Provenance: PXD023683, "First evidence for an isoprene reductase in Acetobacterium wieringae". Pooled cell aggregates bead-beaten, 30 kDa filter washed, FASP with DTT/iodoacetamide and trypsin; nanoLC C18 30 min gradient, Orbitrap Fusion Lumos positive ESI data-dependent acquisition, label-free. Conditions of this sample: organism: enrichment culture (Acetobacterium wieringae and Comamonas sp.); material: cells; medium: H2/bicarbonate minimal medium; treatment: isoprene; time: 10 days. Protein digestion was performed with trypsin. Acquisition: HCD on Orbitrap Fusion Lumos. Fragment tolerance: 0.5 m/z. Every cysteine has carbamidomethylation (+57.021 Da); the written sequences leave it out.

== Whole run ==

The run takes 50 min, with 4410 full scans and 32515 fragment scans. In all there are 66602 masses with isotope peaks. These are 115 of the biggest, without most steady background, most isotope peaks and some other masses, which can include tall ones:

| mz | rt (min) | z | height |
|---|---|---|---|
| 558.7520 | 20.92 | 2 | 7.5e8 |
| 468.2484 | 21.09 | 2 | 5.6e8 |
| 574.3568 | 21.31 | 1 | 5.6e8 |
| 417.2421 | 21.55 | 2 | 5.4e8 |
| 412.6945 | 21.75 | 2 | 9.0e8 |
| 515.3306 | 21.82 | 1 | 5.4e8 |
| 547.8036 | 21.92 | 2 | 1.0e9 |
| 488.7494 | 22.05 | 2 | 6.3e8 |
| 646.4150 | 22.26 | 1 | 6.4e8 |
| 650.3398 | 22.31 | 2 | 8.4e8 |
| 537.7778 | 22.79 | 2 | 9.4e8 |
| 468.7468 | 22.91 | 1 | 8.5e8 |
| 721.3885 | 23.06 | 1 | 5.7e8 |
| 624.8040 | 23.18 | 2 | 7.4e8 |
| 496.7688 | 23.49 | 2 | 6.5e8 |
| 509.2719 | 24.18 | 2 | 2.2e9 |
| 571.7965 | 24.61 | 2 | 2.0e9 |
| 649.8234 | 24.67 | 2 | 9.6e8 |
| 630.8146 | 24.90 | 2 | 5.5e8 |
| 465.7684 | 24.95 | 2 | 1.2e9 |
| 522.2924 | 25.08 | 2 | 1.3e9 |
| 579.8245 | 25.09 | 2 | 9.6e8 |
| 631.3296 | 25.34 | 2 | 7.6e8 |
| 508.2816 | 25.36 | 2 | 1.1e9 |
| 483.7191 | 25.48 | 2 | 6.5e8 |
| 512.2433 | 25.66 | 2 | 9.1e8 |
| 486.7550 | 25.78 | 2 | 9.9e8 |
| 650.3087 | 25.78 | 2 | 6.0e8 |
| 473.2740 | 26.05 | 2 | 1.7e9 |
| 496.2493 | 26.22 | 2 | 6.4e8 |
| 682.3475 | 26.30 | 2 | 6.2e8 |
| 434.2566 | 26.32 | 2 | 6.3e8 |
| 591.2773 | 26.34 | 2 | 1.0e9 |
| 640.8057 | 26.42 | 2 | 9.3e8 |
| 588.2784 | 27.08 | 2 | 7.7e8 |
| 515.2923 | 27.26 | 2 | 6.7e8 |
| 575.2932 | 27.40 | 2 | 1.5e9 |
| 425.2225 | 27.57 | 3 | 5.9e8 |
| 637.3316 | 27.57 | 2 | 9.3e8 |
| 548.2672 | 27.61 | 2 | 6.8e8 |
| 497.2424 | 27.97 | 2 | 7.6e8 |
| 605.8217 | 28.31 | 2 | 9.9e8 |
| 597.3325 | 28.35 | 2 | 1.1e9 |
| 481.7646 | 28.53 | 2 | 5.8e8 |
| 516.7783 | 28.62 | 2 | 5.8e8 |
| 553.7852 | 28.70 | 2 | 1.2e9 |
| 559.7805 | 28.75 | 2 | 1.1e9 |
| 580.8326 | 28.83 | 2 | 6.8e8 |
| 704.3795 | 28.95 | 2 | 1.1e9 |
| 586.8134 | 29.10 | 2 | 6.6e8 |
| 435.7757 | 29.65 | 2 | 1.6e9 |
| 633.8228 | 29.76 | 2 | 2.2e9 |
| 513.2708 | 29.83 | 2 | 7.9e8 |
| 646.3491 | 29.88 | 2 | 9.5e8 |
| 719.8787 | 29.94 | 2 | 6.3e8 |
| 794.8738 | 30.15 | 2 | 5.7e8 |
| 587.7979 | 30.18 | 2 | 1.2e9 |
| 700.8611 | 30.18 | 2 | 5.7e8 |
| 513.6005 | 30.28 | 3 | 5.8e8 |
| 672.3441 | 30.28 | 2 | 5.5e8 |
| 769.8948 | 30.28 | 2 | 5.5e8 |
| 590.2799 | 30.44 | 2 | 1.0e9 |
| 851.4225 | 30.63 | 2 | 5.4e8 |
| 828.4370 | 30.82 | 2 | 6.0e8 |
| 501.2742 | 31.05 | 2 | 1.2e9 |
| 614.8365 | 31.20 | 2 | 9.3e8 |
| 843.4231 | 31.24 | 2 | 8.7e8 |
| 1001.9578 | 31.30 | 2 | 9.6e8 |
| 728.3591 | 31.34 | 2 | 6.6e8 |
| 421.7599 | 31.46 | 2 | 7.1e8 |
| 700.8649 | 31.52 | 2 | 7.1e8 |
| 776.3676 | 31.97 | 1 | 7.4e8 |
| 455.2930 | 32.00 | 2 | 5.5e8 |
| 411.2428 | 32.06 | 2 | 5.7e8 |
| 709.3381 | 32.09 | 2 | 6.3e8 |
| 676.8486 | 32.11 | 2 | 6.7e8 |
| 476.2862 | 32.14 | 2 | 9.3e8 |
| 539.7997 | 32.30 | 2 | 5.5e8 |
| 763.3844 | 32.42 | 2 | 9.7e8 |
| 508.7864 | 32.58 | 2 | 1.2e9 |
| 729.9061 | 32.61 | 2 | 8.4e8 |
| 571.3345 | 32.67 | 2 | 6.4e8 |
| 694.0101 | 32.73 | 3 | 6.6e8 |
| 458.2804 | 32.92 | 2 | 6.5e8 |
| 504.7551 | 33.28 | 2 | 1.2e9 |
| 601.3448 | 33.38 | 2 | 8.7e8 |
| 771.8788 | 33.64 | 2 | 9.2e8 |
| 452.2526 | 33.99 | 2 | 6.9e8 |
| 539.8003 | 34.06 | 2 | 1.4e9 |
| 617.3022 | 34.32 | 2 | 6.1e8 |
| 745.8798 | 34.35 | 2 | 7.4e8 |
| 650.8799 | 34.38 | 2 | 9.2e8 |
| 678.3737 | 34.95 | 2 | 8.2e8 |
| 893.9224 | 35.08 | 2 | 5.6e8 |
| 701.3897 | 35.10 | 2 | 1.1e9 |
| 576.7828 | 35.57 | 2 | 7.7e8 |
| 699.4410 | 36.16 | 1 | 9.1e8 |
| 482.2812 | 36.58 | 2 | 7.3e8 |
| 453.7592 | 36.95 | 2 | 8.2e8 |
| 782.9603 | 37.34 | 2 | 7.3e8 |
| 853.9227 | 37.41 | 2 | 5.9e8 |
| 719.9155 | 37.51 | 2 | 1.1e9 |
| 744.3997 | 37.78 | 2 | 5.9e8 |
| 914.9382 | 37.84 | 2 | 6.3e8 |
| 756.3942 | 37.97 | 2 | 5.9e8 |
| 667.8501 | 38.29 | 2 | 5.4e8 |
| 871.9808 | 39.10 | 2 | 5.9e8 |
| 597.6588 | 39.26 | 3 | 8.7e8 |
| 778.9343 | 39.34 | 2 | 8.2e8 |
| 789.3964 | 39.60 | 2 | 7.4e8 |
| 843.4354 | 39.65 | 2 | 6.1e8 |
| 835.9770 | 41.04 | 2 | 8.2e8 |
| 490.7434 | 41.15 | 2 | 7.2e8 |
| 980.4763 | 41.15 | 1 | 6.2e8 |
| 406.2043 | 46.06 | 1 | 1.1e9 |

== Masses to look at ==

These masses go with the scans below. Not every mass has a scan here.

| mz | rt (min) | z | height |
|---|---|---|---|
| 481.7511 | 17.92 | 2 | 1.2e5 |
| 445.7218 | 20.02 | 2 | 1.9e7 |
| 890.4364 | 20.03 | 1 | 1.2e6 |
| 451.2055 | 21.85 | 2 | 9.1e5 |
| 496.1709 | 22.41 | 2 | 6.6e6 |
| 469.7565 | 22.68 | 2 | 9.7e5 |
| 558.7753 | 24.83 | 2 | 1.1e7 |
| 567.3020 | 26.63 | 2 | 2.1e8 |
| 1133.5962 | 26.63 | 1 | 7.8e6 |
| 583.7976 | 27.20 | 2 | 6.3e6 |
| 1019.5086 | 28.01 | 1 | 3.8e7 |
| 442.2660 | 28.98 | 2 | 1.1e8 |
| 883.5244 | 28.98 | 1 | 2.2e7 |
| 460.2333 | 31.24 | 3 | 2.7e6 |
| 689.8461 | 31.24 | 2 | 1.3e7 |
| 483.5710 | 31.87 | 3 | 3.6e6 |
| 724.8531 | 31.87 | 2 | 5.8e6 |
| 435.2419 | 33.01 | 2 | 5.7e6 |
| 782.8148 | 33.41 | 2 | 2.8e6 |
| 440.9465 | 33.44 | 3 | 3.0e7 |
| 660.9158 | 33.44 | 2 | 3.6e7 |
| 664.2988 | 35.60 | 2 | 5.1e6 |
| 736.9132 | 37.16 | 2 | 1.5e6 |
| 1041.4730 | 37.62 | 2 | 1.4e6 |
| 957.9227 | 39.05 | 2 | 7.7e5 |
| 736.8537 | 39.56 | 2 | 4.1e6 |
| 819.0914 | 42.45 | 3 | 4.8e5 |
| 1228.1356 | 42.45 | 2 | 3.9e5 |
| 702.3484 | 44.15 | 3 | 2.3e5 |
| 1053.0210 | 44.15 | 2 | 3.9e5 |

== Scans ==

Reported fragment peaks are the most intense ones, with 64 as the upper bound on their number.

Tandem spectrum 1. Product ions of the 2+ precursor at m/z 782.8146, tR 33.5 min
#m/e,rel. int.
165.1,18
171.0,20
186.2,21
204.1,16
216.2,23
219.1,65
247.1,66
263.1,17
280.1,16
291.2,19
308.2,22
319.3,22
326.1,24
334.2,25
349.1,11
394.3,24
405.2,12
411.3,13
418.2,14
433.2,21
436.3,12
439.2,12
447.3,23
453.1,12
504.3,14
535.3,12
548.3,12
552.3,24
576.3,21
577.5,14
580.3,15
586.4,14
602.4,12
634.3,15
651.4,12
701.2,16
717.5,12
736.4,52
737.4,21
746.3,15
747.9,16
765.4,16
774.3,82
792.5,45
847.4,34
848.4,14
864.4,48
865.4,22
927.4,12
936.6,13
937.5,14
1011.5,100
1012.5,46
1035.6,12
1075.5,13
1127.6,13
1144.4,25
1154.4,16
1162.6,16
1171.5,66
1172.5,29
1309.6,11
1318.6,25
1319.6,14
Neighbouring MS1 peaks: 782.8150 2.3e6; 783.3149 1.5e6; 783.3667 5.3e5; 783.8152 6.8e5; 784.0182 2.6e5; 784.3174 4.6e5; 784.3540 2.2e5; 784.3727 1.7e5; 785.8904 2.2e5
Matched peaks:
319.3: y3
447.3: y4
576.3: y5
736.4: y6
864.4: y7
1011.5: y8
1171.5: y9
586.4: y9^2
1318.6: y10
247.1: b2
394.3: b3
701.2: b5
847.4: y7-NH3
219.1: a2
774.3: precursor-H2O^2
737.4: y6 iso1
848.4: y7-NH3 iso1
865.4: y7 iso1
1012.5: y8 iso1
1172.5: y9 iso1
1319.6: y10 iso1
ID: DMFCFQCEQTAK
Confidence: high, 99%
Other contenders: none found

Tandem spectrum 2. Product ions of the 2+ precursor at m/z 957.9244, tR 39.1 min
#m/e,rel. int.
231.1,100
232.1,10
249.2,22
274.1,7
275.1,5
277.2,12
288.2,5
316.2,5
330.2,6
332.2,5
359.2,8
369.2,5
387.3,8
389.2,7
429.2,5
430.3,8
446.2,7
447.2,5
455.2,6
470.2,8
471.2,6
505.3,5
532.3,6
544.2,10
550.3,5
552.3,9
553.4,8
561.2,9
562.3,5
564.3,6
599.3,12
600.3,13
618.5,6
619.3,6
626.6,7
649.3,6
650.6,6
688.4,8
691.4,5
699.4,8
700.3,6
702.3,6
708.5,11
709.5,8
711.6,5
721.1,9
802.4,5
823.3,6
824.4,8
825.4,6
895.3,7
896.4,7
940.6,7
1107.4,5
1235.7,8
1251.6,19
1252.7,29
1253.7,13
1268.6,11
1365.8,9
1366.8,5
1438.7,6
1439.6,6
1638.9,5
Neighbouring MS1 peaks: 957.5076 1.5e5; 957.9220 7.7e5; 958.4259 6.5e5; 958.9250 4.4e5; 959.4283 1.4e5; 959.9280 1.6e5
Matched peaks:
231.1: y2
330.2: y3
1638.9: y16
277.2: b2
564.3: b5
824.4: b7
895.3: b8
1268.6: b12
1438.7: b14
1107.4: b10-NH3
1251.6: b12-NH3
249.2: a2
825.4: b7 iso1
1439.6: b14 iso1
ID: YLDGDPYANDSGIGFVPD
Confidence: fairly high, 90%
Other contenders: none found

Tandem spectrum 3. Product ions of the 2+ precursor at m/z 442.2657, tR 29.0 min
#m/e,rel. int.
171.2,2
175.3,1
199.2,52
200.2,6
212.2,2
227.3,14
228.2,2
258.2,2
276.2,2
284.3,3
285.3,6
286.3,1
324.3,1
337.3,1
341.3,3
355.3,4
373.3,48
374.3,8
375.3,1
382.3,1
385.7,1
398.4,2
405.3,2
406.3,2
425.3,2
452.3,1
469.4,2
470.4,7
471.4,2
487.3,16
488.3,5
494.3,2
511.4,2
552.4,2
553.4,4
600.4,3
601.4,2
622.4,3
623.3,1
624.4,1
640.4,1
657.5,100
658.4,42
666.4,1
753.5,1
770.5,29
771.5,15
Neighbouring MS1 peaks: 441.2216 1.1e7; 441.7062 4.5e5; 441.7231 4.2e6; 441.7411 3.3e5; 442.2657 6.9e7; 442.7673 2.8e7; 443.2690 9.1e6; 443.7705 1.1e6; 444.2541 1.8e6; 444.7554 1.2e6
Matched peaks:
276.2: y2
373.3: y3
487.3: y4
600.4: y5
657.5: y6
770.5: y7
227.3: b2
284.3: b3
511.4: b5
355.3: y3-H2O
469.4: y4-H2O
470.4: y4-NH3
199.2: a2
374.3: y3 iso1
471.4: y4-NH3 iso1
488.3: y4 iso1
601.4: y5 iso1
658.4: y6 iso1
771.5: y7 iso1
ID: IIGINPEK
Confidence: high, 99%
Other contenders: none found

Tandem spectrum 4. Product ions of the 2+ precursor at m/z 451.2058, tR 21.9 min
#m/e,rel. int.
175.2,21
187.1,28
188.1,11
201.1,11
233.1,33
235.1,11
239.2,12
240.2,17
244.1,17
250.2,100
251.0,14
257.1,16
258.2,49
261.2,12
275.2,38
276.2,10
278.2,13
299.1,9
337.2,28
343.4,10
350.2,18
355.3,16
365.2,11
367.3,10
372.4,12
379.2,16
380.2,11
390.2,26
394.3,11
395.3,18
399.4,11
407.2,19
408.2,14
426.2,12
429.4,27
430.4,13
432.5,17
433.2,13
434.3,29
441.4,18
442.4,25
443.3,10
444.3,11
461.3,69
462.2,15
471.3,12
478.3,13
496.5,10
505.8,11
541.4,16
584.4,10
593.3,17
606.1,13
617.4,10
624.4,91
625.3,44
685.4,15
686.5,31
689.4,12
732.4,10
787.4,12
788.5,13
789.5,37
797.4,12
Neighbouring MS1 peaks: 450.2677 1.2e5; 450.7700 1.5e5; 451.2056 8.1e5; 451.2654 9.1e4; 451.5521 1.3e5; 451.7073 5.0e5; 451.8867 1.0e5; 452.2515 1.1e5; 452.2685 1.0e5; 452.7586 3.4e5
Matched peaks:
275.2: y2
390.2: y3
461.3: y4
624.4: y5
787.4: y6
278.2: b2
258.2: y2-NH3
444.3: y4-NH3
261.2: b2-NH3
250.2: a2
442.4: precursor-H2O^2
462.2: y4 iso1
625.3: y5 iso1
ID: NYYADQK
Confidence: fairly high, 85%
Other contenders: something else (very low, 15%)

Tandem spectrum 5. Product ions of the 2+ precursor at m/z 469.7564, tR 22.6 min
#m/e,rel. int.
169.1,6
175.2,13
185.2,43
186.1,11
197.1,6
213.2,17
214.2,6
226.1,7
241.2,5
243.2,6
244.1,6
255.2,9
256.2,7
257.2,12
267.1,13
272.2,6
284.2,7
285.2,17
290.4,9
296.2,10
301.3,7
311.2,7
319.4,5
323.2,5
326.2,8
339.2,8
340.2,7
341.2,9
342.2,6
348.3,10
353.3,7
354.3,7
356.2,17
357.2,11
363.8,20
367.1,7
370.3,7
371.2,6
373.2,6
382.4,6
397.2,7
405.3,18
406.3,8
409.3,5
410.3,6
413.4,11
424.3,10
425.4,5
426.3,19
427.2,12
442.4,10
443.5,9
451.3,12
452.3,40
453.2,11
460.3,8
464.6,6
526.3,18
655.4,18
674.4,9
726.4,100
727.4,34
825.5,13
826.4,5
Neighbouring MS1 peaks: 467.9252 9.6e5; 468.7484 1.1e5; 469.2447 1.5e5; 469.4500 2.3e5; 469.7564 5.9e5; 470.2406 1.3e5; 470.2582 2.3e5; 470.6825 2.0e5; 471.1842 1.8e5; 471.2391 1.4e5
Matched peaks:
175.2: y1
427.2: y3
526.3: y4
655.4: y5
726.4: y6
363.8: y6^2
825.5: y7
213.2: b2
284.2: b3
272.2: y2-H2O
409.3: y3-H2O
410.3: y3-NH3
185.2: a2
413.4: y7^2 or b4
727.4: y6 iso1
826.4: y7 iso1
ID: LVAEVHDR
Confidence: high, 98%
Other contenders: none found

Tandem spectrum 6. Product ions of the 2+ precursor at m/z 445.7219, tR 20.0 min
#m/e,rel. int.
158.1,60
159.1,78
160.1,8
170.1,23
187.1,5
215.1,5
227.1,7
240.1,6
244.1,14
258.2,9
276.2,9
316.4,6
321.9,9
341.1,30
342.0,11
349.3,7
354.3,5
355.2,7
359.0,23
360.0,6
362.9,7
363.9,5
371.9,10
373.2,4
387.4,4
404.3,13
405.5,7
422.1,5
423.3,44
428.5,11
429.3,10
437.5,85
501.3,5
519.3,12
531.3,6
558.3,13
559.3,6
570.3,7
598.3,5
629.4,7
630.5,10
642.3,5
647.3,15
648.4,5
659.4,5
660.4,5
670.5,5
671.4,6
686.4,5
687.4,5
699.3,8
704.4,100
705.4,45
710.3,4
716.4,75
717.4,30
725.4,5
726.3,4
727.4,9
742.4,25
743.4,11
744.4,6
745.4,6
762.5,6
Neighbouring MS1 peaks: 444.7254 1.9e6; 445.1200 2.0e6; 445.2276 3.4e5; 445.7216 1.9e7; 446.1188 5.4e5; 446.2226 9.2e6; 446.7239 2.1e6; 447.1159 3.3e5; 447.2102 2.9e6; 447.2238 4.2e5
Matched peaks:
276.2: y2
404.3: y3
519.3: y4
647.3: y5
704.4: y6
244.1: b2
258.2: y2-H2O
501.3: y4-H2O
629.4: y5-H2O
686.4: y6-H2O
355.2: b3-NH3
598.3: b5-NH3
727.4: b6-NH3
648.4: y5 iso1
705.4: y6 iso1
ID: WGQDKEK
Confidence: high, 99%
Other contenders: none found

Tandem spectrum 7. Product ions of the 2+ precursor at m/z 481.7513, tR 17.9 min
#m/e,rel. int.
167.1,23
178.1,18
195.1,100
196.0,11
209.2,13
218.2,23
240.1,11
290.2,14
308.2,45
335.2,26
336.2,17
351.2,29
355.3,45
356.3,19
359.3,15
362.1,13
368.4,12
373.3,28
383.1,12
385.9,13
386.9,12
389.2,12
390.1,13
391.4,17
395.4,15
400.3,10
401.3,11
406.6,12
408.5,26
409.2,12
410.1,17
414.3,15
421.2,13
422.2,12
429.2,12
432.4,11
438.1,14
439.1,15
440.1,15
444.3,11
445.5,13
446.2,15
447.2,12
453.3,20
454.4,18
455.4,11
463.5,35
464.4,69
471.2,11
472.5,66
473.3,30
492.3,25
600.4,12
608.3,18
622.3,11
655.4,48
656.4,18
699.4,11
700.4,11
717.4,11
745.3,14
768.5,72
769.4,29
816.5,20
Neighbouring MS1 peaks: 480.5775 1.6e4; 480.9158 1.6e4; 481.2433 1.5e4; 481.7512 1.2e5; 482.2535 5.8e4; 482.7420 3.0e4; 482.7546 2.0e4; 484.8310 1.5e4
Matched peaks:
218.2: y2
355.3: y3
492.3: y4
655.4: y5
768.5: y6
195.1: b2
308.2: b3
471.2: b4
608.3: b5
816.5: b7
290.2: b3-H2O
167.1: a2
453.3: b4-H2O or y7^2
472.5: precursor-H2O^2
656.4: y5 iso1
769.4: y6 iso1
ID: GHLYHHAK
Confidence: high, 99%
Other contenders: none found

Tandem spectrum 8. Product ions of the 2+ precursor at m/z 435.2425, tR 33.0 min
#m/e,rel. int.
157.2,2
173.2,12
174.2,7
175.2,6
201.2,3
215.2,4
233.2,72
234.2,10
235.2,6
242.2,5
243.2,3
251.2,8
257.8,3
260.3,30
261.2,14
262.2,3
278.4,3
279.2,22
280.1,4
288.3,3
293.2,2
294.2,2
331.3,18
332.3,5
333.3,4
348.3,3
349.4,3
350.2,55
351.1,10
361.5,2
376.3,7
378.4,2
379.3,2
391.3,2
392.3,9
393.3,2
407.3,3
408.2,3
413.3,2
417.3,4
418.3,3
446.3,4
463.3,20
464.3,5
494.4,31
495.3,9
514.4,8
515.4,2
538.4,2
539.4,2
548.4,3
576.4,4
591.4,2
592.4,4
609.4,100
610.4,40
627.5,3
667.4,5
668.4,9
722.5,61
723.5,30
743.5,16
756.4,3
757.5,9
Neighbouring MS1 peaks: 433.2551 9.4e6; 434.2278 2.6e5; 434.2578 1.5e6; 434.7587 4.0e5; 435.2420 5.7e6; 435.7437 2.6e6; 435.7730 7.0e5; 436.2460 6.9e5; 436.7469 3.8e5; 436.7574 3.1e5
Matched peaks:
260.3: y2
407.3: y3
494.4: y4
609.4: y5
756.4: y6
261.2: b2
376.3: b3
463.3: b4
242.2: y2-H2O
591.4: y5-H2O
233.2: a2
348.3: a3
464.3: b4 iso1
495.3: y4 iso1
ID: LFDSFLK
Confidence: medium, 80%
Other contenders: FLDYALK (very low, 10%)
The fragments do not clearly separate these candidates.

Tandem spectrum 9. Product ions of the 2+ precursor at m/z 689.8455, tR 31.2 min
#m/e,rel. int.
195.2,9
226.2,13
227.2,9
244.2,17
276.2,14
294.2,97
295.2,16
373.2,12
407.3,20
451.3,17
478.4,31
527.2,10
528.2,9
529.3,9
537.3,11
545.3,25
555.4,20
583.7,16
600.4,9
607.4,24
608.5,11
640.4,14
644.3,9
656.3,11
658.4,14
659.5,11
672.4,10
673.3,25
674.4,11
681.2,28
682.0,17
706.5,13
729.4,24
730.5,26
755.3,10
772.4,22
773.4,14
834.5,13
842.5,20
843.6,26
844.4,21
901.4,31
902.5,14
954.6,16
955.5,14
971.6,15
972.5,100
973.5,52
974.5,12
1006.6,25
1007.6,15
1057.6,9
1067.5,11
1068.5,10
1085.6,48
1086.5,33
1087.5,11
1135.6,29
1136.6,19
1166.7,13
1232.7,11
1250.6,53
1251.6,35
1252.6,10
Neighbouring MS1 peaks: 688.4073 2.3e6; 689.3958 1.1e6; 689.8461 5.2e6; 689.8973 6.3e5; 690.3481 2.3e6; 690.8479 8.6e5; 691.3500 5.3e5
Matched peaks:
294.2: y2
407.3: y3
478.4: y4
607.4: y5
706.5: y6
834.5: y7
1006.6: y9
1135.6: y10
1250.6: y11
244.2: b2
373.2: b3
545.3: b5
673.3: b6
772.4: b7
901.4: b8
972.5: b9
1085.6: b10
1232.7: b11
276.2: y2-H2O
226.2: b2-H2O
527.2: b5-H2O
656.3: b6-NH3
755.3: b7-NH3
1067.5: b10-H2O
1057.6: a10
608.5: y5 iso1
674.4: b6 iso1
773.4: b7 iso1
902.5: b8 iso1
973.5: b9 iso1
1007.6: y9 iso1
1086.5: b10 iso1
1136.6: y10 iso1
1251.6: y11 iso1
ID: KDEGDQVEAIFK
Confidence: high, 99%
Other contenders: none found

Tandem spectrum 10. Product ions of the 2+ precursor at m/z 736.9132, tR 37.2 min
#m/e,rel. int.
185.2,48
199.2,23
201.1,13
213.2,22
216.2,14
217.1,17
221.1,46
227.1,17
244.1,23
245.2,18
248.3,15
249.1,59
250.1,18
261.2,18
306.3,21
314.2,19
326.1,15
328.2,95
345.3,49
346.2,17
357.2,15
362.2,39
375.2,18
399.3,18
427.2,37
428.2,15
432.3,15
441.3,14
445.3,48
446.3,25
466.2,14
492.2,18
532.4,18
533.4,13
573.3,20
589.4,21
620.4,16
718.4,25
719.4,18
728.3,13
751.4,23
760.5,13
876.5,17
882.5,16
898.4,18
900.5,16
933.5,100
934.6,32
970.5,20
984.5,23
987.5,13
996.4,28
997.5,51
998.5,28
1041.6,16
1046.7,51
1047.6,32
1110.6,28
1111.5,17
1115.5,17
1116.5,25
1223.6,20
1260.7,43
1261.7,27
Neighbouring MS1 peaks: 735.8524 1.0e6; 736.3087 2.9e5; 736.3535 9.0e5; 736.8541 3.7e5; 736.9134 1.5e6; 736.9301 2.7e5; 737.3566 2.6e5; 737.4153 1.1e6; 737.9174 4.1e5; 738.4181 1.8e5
Matched peaks:
248.3: y2
432.3: y4
876.5: y8
933.5: y9
1046.7: y10
573.3: y11^2
1260.7: y12
213.2: b2
328.2: b3
427.2: b4
1041.6: b10
185.2: a2
399.3: a4
934.6: y9 iso1
1047.6: y10 iso1
1261.7: y12 iso1
ID: IVDVLGDTEVALTK
Confidence: high, 99%
Other contenders: none found

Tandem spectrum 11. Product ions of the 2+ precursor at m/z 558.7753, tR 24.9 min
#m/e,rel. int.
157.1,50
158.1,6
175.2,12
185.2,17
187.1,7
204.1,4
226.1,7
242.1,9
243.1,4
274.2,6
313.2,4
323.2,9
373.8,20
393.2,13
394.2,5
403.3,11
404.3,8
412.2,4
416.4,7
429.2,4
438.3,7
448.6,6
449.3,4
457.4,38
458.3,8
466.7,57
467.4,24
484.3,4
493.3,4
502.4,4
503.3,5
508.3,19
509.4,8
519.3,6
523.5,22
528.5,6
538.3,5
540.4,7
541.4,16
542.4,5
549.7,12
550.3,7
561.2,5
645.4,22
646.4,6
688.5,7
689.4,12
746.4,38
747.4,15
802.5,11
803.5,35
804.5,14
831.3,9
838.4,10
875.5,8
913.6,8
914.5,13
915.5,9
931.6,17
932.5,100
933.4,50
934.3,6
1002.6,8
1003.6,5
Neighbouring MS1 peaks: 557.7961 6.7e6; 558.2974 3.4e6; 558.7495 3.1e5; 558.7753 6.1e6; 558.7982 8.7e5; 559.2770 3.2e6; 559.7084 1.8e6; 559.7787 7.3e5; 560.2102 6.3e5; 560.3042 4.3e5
Matched peaks:
175.2: y1
393.2: y3
508.3: y4
645.4: y5
323.2: y5^2
746.4: y6
373.8: y6^2
875.5: y7
438.3: y7^2
932.5: y8
466.7: y8^2
523.5: y9^2
185.2: b2
242.1: b3
157.1: a2 or y1-H2O
914.5: a9 or y8-H2O
549.7: precursor-H2O^2
394.2: y3 iso1
509.4: y4 iso1
646.4: y5 iso1
747.4: y6 iso1
933.4: y8 iso1
ID: AIGETHDAFR
Confidence: high, 99%
Other contenders: none found

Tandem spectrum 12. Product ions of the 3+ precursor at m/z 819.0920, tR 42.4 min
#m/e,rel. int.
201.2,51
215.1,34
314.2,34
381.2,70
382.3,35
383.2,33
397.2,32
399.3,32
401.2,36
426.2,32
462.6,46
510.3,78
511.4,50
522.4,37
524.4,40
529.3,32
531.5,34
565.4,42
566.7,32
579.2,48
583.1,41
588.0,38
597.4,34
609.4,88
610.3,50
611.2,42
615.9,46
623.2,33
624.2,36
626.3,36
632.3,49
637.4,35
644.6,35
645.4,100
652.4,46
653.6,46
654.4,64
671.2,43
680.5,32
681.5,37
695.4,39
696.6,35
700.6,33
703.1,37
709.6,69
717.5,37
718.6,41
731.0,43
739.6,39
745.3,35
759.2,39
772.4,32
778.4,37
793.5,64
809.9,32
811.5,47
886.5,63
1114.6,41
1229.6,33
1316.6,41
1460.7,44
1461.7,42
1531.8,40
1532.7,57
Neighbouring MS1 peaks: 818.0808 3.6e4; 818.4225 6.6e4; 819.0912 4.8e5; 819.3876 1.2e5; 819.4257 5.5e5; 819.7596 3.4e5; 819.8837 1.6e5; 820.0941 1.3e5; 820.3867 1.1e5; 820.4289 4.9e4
Matched peaks:
381.2: y3
510.3: y4
609.4: y5
772.4: y6
886.5: y7
1114.6: y9
1229.6: y10
1316.6: y11
1460.7: y13
731.0: y13^2
1531.8: y14
201.2: b2
401.2: b4
811.5: b8
793.5: b8-H2O
1461.7: y13 iso1
ID: ISVTPISLIAGSSDDLNYVEYAK
Confidence: high, 99%
Other contenders: none found

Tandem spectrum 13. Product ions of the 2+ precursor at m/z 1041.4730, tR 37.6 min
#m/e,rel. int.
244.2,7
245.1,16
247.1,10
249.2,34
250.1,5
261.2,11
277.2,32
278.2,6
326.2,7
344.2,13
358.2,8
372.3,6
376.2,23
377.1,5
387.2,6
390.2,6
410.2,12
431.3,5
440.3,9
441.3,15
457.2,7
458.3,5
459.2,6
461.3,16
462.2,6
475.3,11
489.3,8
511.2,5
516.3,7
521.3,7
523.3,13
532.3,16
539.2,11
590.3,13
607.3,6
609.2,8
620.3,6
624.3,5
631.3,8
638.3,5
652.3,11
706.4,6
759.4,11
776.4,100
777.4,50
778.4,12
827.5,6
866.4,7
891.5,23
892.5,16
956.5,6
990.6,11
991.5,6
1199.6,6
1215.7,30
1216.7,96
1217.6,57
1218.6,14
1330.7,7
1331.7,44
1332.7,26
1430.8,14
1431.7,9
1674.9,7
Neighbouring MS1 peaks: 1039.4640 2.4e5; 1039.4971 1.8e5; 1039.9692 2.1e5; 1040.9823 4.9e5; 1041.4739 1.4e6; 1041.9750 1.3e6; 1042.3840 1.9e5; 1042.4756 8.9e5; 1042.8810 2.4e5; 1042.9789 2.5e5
Matched peaks:
261.2: y2
461.3: y4
532.3: y5
776.4: y7
891.5: y8
990.6: y9
1216.7: y11
609.2: y11^2
1331.7: y12
1430.8: y13
277.2: b2
523.3: b4
652.3: b5
866.4: b7
244.2: y2-NH3
372.3: y3-H2O
759.4: y7-NH3
1199.6: y11-NH3
249.2: a2
624.3: a5
462.2: y4 iso1
777.4: y7 iso1
892.5: y8 iso1
991.5: y9 iso1
1217.6: y11 iso1
1332.7: y12 iso1
1431.7: y13 iso1
ID: LYMDEVDPQ[+0.9840]VDPFAAENK
Confidence: fairly high, 85%
Other contenders: something else (very low, 15%)

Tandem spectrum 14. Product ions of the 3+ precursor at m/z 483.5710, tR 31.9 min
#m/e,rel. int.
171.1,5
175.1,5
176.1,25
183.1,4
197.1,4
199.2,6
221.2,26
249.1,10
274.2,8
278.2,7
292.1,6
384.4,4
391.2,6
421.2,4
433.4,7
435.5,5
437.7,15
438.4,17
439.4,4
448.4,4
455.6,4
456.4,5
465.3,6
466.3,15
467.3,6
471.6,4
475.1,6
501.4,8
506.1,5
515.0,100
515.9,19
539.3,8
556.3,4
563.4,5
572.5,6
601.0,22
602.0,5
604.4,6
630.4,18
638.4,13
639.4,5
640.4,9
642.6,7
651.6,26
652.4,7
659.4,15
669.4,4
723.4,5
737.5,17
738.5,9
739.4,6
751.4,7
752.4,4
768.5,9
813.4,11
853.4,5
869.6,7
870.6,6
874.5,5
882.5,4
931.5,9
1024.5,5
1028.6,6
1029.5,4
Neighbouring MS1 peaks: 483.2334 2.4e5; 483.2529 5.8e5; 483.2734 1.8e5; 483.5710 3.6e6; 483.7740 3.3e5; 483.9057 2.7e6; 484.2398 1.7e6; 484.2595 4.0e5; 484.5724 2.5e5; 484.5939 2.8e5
Matched peaks:
539.3: y4
638.4: y5
737.5: y6
874.5: y7
437.7: y7^2
931.5: y8
466.3: y8^2
1028.6: y9
515.0: y9^2
572.5: y10^2
601.0: y11^2
651.6: y12^2
249.1: b2
421.2: b4
1024.5: b10
221.2: a2
639.4: y5 iso1
738.5: y6 iso1
1029.5: y9 iso1
ID: FTGDPGHVVNFMK
Confidence: high, 99%
Other contenders: none found

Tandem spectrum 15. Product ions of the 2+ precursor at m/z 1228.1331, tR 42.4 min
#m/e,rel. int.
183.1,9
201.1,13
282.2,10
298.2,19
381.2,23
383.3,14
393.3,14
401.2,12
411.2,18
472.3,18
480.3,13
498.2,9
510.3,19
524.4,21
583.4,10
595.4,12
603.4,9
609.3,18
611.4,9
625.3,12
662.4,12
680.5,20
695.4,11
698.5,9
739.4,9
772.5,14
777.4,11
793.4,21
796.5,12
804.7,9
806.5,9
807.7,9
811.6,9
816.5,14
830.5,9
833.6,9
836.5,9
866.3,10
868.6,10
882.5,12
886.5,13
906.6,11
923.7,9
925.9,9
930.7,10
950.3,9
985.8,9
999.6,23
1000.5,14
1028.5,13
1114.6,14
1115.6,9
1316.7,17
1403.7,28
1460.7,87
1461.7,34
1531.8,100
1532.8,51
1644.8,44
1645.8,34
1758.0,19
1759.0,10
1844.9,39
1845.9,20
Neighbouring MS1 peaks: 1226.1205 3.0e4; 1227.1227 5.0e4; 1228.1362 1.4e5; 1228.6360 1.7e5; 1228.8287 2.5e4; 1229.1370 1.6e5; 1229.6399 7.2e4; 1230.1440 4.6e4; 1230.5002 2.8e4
Same neutral mass as scan 12, in a different charge state and at about the same time. Recurring here: that scan's y4, y5, y6, y7, y9, y11, y13 and y14.
Matched peaks:
381.2: y3
510.3: y4
609.3: y5
772.5: y6
886.5: y7
999.6: y8
1114.6: y9
1316.7: y11
1403.7: y12
1460.7: y13
1531.8: y14
1644.8: y15
1758.0: y16
1844.9: y17
201.1: b2
401.2: b4
498.2: b5
611.4: b6
698.5: b7
811.6: b8
183.1: b2-H2O
282.2: b3-H2O
383.3: b4-H2O
480.3: b5-H2O
680.5: b7-H2O
906.6: b9-H2O
583.4: a6
1000.5: y8 iso1
1115.6: y9 iso1
1461.7: y13 iso1
1532.8: y14 iso1
1645.8: y15 iso1
1759.0: y16 iso1
1845.9: y17 iso1
ID: ISVTPISLIAGSSDDLNYVEYAK
Confidence: high, 99%
Other contenders: none found

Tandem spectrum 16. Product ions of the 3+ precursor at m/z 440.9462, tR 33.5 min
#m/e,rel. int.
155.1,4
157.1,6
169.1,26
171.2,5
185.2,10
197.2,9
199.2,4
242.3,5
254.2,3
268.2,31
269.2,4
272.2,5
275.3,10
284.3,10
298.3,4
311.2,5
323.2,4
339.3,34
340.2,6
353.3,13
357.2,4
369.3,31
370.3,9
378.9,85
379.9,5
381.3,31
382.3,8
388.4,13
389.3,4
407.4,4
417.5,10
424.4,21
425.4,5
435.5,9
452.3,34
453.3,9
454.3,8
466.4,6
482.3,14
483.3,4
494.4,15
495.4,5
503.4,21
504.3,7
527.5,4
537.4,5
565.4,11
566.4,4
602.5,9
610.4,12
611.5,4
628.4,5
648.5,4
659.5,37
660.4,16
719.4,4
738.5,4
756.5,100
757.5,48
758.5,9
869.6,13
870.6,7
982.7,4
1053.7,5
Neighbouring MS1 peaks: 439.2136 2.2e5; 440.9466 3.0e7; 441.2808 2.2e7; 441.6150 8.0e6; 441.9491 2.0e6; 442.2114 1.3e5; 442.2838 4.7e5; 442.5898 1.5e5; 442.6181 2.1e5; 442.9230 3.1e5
Matched peaks:
275.3: y2
388.4: y3
503.4: y4
602.5: y5
659.5: y6
756.5: y7
378.9: y7^2
869.6: y8
435.5: y8^2
982.7: y9
1053.7: y10
527.5: y10^2
417.5: y12^3
169.1: b2
268.2: b3
339.3: b4
452.3: b5
565.4: b6
719.4: b8
738.5: y7-H2O
311.2: a4
424.4: a5
389.3: y3 iso1
453.3: b5 iso1
504.3: y4 iso1
566.4: b6 iso1
660.4: y6 iso1
757.5: y7 iso1
870.6: y8 iso1
ID: APVAILPGVDIKK
Confidence: high, 99%
Other contenders: none found

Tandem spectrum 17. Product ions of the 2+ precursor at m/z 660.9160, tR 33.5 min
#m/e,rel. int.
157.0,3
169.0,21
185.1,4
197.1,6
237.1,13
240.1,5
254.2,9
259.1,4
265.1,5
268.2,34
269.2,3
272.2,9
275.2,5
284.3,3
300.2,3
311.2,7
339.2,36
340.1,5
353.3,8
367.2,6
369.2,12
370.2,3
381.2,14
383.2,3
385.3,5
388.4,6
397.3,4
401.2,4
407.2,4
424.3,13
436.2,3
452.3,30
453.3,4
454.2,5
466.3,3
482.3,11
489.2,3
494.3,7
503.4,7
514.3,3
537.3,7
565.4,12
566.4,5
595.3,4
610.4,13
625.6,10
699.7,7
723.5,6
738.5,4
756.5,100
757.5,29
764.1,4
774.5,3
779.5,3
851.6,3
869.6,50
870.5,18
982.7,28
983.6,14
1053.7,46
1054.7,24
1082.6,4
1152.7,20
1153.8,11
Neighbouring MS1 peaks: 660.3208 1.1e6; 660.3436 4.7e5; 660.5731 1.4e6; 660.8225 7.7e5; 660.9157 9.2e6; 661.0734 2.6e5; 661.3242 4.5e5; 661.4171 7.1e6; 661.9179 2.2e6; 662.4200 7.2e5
Same neutral mass as scan 16, at another charge and at about the same time. Recurring here: that scan's b6, y2, y3, y4, y7, y8, y9 and y10.
Matched peaks:
275.2: y2
388.4: y3
503.4: y4
756.5: y7
869.6: y8
982.7: y9
1053.7: y10
1152.7: y11
625.6: y12^2
169.0: b2
268.2: b3
339.2: b4
452.3: b5
565.4: b6
738.5: y7-H2O
851.6: y8-H2O
240.1: a3
311.2: a4
424.3: a5
453.3: b5 iso1
566.4: b6 iso1
757.5: y7 iso1
870.5: y8 iso1
983.6: y9 iso1
1054.7: y10 iso1
1153.8: y11 iso1
ID: APVAILPGVDIKK
Confidence: high, 99%
Other contenders: none found

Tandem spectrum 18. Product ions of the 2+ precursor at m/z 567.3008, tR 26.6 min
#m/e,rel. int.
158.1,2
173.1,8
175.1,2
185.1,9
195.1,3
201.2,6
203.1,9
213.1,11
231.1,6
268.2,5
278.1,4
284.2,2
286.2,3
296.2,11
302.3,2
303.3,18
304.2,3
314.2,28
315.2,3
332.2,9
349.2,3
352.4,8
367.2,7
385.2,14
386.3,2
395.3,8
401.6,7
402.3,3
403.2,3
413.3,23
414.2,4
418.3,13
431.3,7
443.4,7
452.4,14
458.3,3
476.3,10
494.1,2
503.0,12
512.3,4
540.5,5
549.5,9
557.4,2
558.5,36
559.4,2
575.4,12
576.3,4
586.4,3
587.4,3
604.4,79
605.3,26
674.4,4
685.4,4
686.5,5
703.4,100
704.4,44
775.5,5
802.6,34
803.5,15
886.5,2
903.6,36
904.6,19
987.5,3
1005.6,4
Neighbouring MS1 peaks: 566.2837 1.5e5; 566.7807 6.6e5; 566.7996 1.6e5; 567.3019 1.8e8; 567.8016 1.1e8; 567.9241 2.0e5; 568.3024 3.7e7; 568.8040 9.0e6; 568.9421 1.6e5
Matched peaks:
303.3: y2
418.3: y3
604.4: y4
703.4: y5
352.4: y5^2
802.6: y6
903.6: y7
452.4: y7^2
503.0: y8^2
231.1: b2
332.2: b3
431.3: b4
286.2: y2-NH3
586.4: y4-H2O
587.4: y4-NH3
685.4: y5-H2O
686.5: y5-NH3
886.5: y7-NH3
213.1: b2-H2O
314.2: b3-H2O
413.3: b4-H2O
512.3: b5-H2O
203.1: a2
403.2: a4
558.5: precursor-H2O^2
414.2: b4-H2O iso1
605.3: y4 iso1
704.4: y5 iso1
803.5: y6 iso1
904.6: y7 iso1
ID: ETTVVWDRK
Confidence: high, 99%
Other contenders: none found

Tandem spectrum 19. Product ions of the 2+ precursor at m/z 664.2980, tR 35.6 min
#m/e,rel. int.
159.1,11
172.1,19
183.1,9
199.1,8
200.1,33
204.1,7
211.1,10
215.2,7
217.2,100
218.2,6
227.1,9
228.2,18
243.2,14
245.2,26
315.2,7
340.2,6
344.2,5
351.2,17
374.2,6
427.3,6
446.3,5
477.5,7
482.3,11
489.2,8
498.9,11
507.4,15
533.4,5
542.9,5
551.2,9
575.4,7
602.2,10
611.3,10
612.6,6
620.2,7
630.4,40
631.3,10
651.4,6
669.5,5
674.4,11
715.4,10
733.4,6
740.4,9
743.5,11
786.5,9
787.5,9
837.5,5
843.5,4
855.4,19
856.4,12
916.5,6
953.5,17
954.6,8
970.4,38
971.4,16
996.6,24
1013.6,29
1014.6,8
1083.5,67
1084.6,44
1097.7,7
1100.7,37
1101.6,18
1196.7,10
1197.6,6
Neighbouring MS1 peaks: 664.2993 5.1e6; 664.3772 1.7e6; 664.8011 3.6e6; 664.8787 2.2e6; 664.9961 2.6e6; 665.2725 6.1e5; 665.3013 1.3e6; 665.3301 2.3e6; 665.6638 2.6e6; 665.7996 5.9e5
Matched peaks:
204.1: y2
351.2: y3
482.3: y4
611.3: y5
740.4: y6
855.4: y7
970.4: y8
1083.5: y9
1196.7: y10
245.2: b2
533.4: y9-H2O^2
227.1: b2-H2O
228.2: b2-NH3
340.2: b3-H2O
217.2: a2
856.4: y7 iso1
971.4: y8 iso1
1084.6: y9 iso1
1197.6: y10 iso1
ID: MILDDEEMFGK
Confidence: high, 99%
Other contenders: none found

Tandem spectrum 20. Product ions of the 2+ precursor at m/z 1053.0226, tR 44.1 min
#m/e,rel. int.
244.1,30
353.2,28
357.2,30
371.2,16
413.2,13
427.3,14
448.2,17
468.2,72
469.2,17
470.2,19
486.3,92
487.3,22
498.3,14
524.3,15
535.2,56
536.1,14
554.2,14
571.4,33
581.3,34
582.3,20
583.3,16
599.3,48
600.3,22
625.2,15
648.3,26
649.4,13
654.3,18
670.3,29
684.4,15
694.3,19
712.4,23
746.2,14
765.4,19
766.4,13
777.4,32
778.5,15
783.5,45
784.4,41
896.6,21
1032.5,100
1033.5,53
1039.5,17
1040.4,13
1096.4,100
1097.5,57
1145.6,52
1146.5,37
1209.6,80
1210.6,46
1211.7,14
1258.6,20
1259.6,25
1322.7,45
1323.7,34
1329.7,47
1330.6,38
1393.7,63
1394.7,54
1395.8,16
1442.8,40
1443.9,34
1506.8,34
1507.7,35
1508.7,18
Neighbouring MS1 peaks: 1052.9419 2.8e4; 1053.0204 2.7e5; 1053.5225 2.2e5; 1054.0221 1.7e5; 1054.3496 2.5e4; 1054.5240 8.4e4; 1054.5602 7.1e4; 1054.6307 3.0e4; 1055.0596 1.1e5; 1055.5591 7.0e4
Matched peaks:
448.2: y4
535.2: y5
648.3: y6
777.4: y7
1039.5: y9
1096.4: y10
1209.6: y11
1322.7: y12
1393.7: y13
1506.8: y14
371.2: b3
486.3: b4
599.3: b5
712.4: b6
783.5: b7
896.6: b8
353.2: b3-H2O
468.2: b4-H2O
581.3: b5-H2O
694.3: b6-H2O
765.4: b7-H2O
571.4: a5
684.4: a6
487.3: b4 iso1
536.1: y5 iso1
600.3: b5 iso1
649.4: y6 iso1
778.5: y7 iso1
1040.4: y9 iso1
1097.5: y10 iso1
1210.6: y11 iso1
1323.7: y12 iso1
1394.7: y13 iso1
1507.7: y14 iso1
ID: ELQDIIAILGM[+15.9949]DELSDADK
Confidence: high, 99%
Other contenders: none found

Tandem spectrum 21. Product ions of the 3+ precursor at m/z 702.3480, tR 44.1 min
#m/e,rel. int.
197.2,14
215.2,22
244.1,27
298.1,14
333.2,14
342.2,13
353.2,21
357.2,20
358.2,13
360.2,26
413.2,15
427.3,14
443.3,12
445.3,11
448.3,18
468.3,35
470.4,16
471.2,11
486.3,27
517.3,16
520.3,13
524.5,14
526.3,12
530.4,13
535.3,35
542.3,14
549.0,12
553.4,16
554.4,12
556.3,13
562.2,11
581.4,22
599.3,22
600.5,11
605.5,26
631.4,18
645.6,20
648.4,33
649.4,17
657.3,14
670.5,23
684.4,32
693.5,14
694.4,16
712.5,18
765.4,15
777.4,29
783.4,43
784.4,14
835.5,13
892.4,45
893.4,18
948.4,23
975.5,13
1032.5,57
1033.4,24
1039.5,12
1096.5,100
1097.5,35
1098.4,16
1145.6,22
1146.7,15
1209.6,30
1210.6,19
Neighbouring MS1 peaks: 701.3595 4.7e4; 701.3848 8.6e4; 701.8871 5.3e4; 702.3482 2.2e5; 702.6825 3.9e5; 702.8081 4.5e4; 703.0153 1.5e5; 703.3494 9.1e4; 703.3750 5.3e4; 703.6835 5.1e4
Same neutral mass as scan 20, in a different charge state and at about the same time. Recurring here: that scan's b7, y4, y5, y6, y7, y9, y10 and y11.
Matched peaks:
333.2: y3
448.3: y4
535.3: y5
648.4: y6
777.4: y7
892.4: y8
1039.5: y9
520.3: y9^2
1096.5: y10
549.0: y10^2
1209.6: y11
605.5: y11^2
486.3: b4
599.3: b5
712.5: b6
783.4: b7
244.1: y2-H2O
517.3: y5-H2O
631.4: y6-NH3
353.2: b3-H2O
468.3: b4-H2O
581.4: b5-H2O
694.4: b6-H2O
765.4: b7-H2O
215.2: a2
600.5: b5 iso1
649.4: y6 iso1
784.4: b7 iso1
893.4: y8 iso1
1097.5: y10 iso1
1210.6: y11 iso1
ID: ELQDIIAILGM[+15.9949]DELSDADK
Confidence: high, 99%
Other contenders: none found

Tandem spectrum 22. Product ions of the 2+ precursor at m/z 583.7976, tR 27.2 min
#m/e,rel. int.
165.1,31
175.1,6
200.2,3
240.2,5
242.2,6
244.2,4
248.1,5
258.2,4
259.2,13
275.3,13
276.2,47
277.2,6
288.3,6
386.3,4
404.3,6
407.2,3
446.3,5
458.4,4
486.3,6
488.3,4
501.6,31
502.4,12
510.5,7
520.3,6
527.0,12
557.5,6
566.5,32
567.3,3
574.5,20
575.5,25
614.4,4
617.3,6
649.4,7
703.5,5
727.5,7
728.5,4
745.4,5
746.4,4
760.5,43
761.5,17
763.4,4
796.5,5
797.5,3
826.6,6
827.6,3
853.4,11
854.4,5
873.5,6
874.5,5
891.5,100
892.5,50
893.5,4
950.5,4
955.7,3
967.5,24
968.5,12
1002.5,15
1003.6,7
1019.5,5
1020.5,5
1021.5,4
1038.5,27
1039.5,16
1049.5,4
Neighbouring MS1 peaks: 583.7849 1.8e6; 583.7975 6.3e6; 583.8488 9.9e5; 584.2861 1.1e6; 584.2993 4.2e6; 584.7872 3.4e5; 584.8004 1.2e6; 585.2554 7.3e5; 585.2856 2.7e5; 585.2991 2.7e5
Matched peaks:
275.3: y2
404.3: y3
574.5: y5
703.5: y6
760.5: y7
891.5: y8
510.5: y9^2
276.2: b2
407.2: b3
763.4: b7
1020.5: b9
386.3: y3-H2O
873.5: y8-H2O
259.2: b2-NH3
745.4: b7-H2O
1002.5: b9-H2O or y9-NH3
761.5: y7 iso1
1021.5: b9 iso1
ID: FQMGEGLEKK
Confidence: high, 99%
Other contenders: none found

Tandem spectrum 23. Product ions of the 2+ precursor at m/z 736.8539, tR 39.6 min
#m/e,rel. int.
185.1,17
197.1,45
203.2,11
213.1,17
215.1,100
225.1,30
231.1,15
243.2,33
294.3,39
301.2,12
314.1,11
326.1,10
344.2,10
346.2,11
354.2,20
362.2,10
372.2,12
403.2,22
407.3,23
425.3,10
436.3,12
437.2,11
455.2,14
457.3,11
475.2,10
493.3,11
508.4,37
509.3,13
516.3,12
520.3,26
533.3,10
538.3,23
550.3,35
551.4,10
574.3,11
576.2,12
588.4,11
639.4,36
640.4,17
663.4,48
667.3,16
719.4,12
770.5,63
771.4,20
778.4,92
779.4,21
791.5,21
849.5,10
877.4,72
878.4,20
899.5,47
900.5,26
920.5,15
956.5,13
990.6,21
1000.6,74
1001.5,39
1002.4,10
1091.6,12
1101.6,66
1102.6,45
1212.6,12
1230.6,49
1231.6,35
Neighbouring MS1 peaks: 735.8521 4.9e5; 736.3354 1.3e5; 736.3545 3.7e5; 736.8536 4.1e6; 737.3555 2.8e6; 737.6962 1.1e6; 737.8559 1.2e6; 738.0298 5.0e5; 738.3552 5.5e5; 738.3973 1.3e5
Matched peaks:
294.3: y2
407.3: y3
508.4: y4
639.4: y5
770.5: y6
899.5: y7
1000.6: y8
1101.6: y9
1230.6: y10
243.2: b2
372.2: b3
574.3: b5
1212.6: y10-H2O
225.1: b2-H2O
354.2: b3-H2O
455.2: b4-H2O
215.1: a2
344.2: a3
509.3: y4 iso1
640.4: y5 iso1
771.4: y6 iso1
900.5: y7 iso1
1001.5: y8 iso1
1102.6: y9 iso1
1231.6: y10 iso1
ID: ELETTEMMTLFK
Confidence: high, 99%
Other contenders: none found

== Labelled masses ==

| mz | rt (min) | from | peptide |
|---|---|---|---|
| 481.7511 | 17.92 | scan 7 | GHLYHHAK |
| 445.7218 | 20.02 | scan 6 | WGQDKEK |
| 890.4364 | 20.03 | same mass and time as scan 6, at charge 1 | WGQDKEK |
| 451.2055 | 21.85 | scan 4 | NYYADQK |
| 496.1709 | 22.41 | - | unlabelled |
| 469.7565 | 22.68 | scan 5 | LVAEVHDR |
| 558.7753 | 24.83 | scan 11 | AIGETHDAFR |
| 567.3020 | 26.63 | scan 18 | ETTVVWDRK |
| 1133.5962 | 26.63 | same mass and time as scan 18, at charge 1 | ETTVVWDRK |
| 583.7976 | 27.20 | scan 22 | FQMGEGLEKK |
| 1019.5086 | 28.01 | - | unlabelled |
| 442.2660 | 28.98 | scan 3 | IIGINPEK |
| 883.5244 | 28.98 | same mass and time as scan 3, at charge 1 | IIGINPEK |
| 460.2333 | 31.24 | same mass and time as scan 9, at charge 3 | KDEGDQVEAIFK |
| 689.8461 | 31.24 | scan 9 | KDEGDQVEAIFK |
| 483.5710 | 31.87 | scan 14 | FTGDPGHVVNFMK |
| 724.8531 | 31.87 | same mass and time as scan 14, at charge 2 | FTGDPGHVVNFMK |
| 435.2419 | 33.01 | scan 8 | LFDSFLK (uncertain) |
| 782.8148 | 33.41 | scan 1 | DMFCFQCEQTAK |
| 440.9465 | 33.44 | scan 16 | APVAILPGVDIKK |
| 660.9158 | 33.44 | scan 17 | APVAILPGVDIKK |
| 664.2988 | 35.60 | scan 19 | MILDDEEMFGK |
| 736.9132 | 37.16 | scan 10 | IVDVLGDTEVALTK |
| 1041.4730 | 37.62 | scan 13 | LYMDEVDPQ[+0.9840]VDPFAAENK |
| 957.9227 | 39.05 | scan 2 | YLDGDPYANDSGIGFVPD |
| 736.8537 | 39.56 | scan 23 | ELETTEMMTLFK |
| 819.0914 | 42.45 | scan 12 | ISVTPISLIAGSSDDLNYVEYAK |
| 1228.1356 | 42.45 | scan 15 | ISVTPISLIAGSSDDLNYVEYAK |
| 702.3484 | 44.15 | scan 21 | ELQDIIAILGM[+15.9949]DELSDADK |
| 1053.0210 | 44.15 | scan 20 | ELQDIIAILGM[+15.9949]DELSDADK |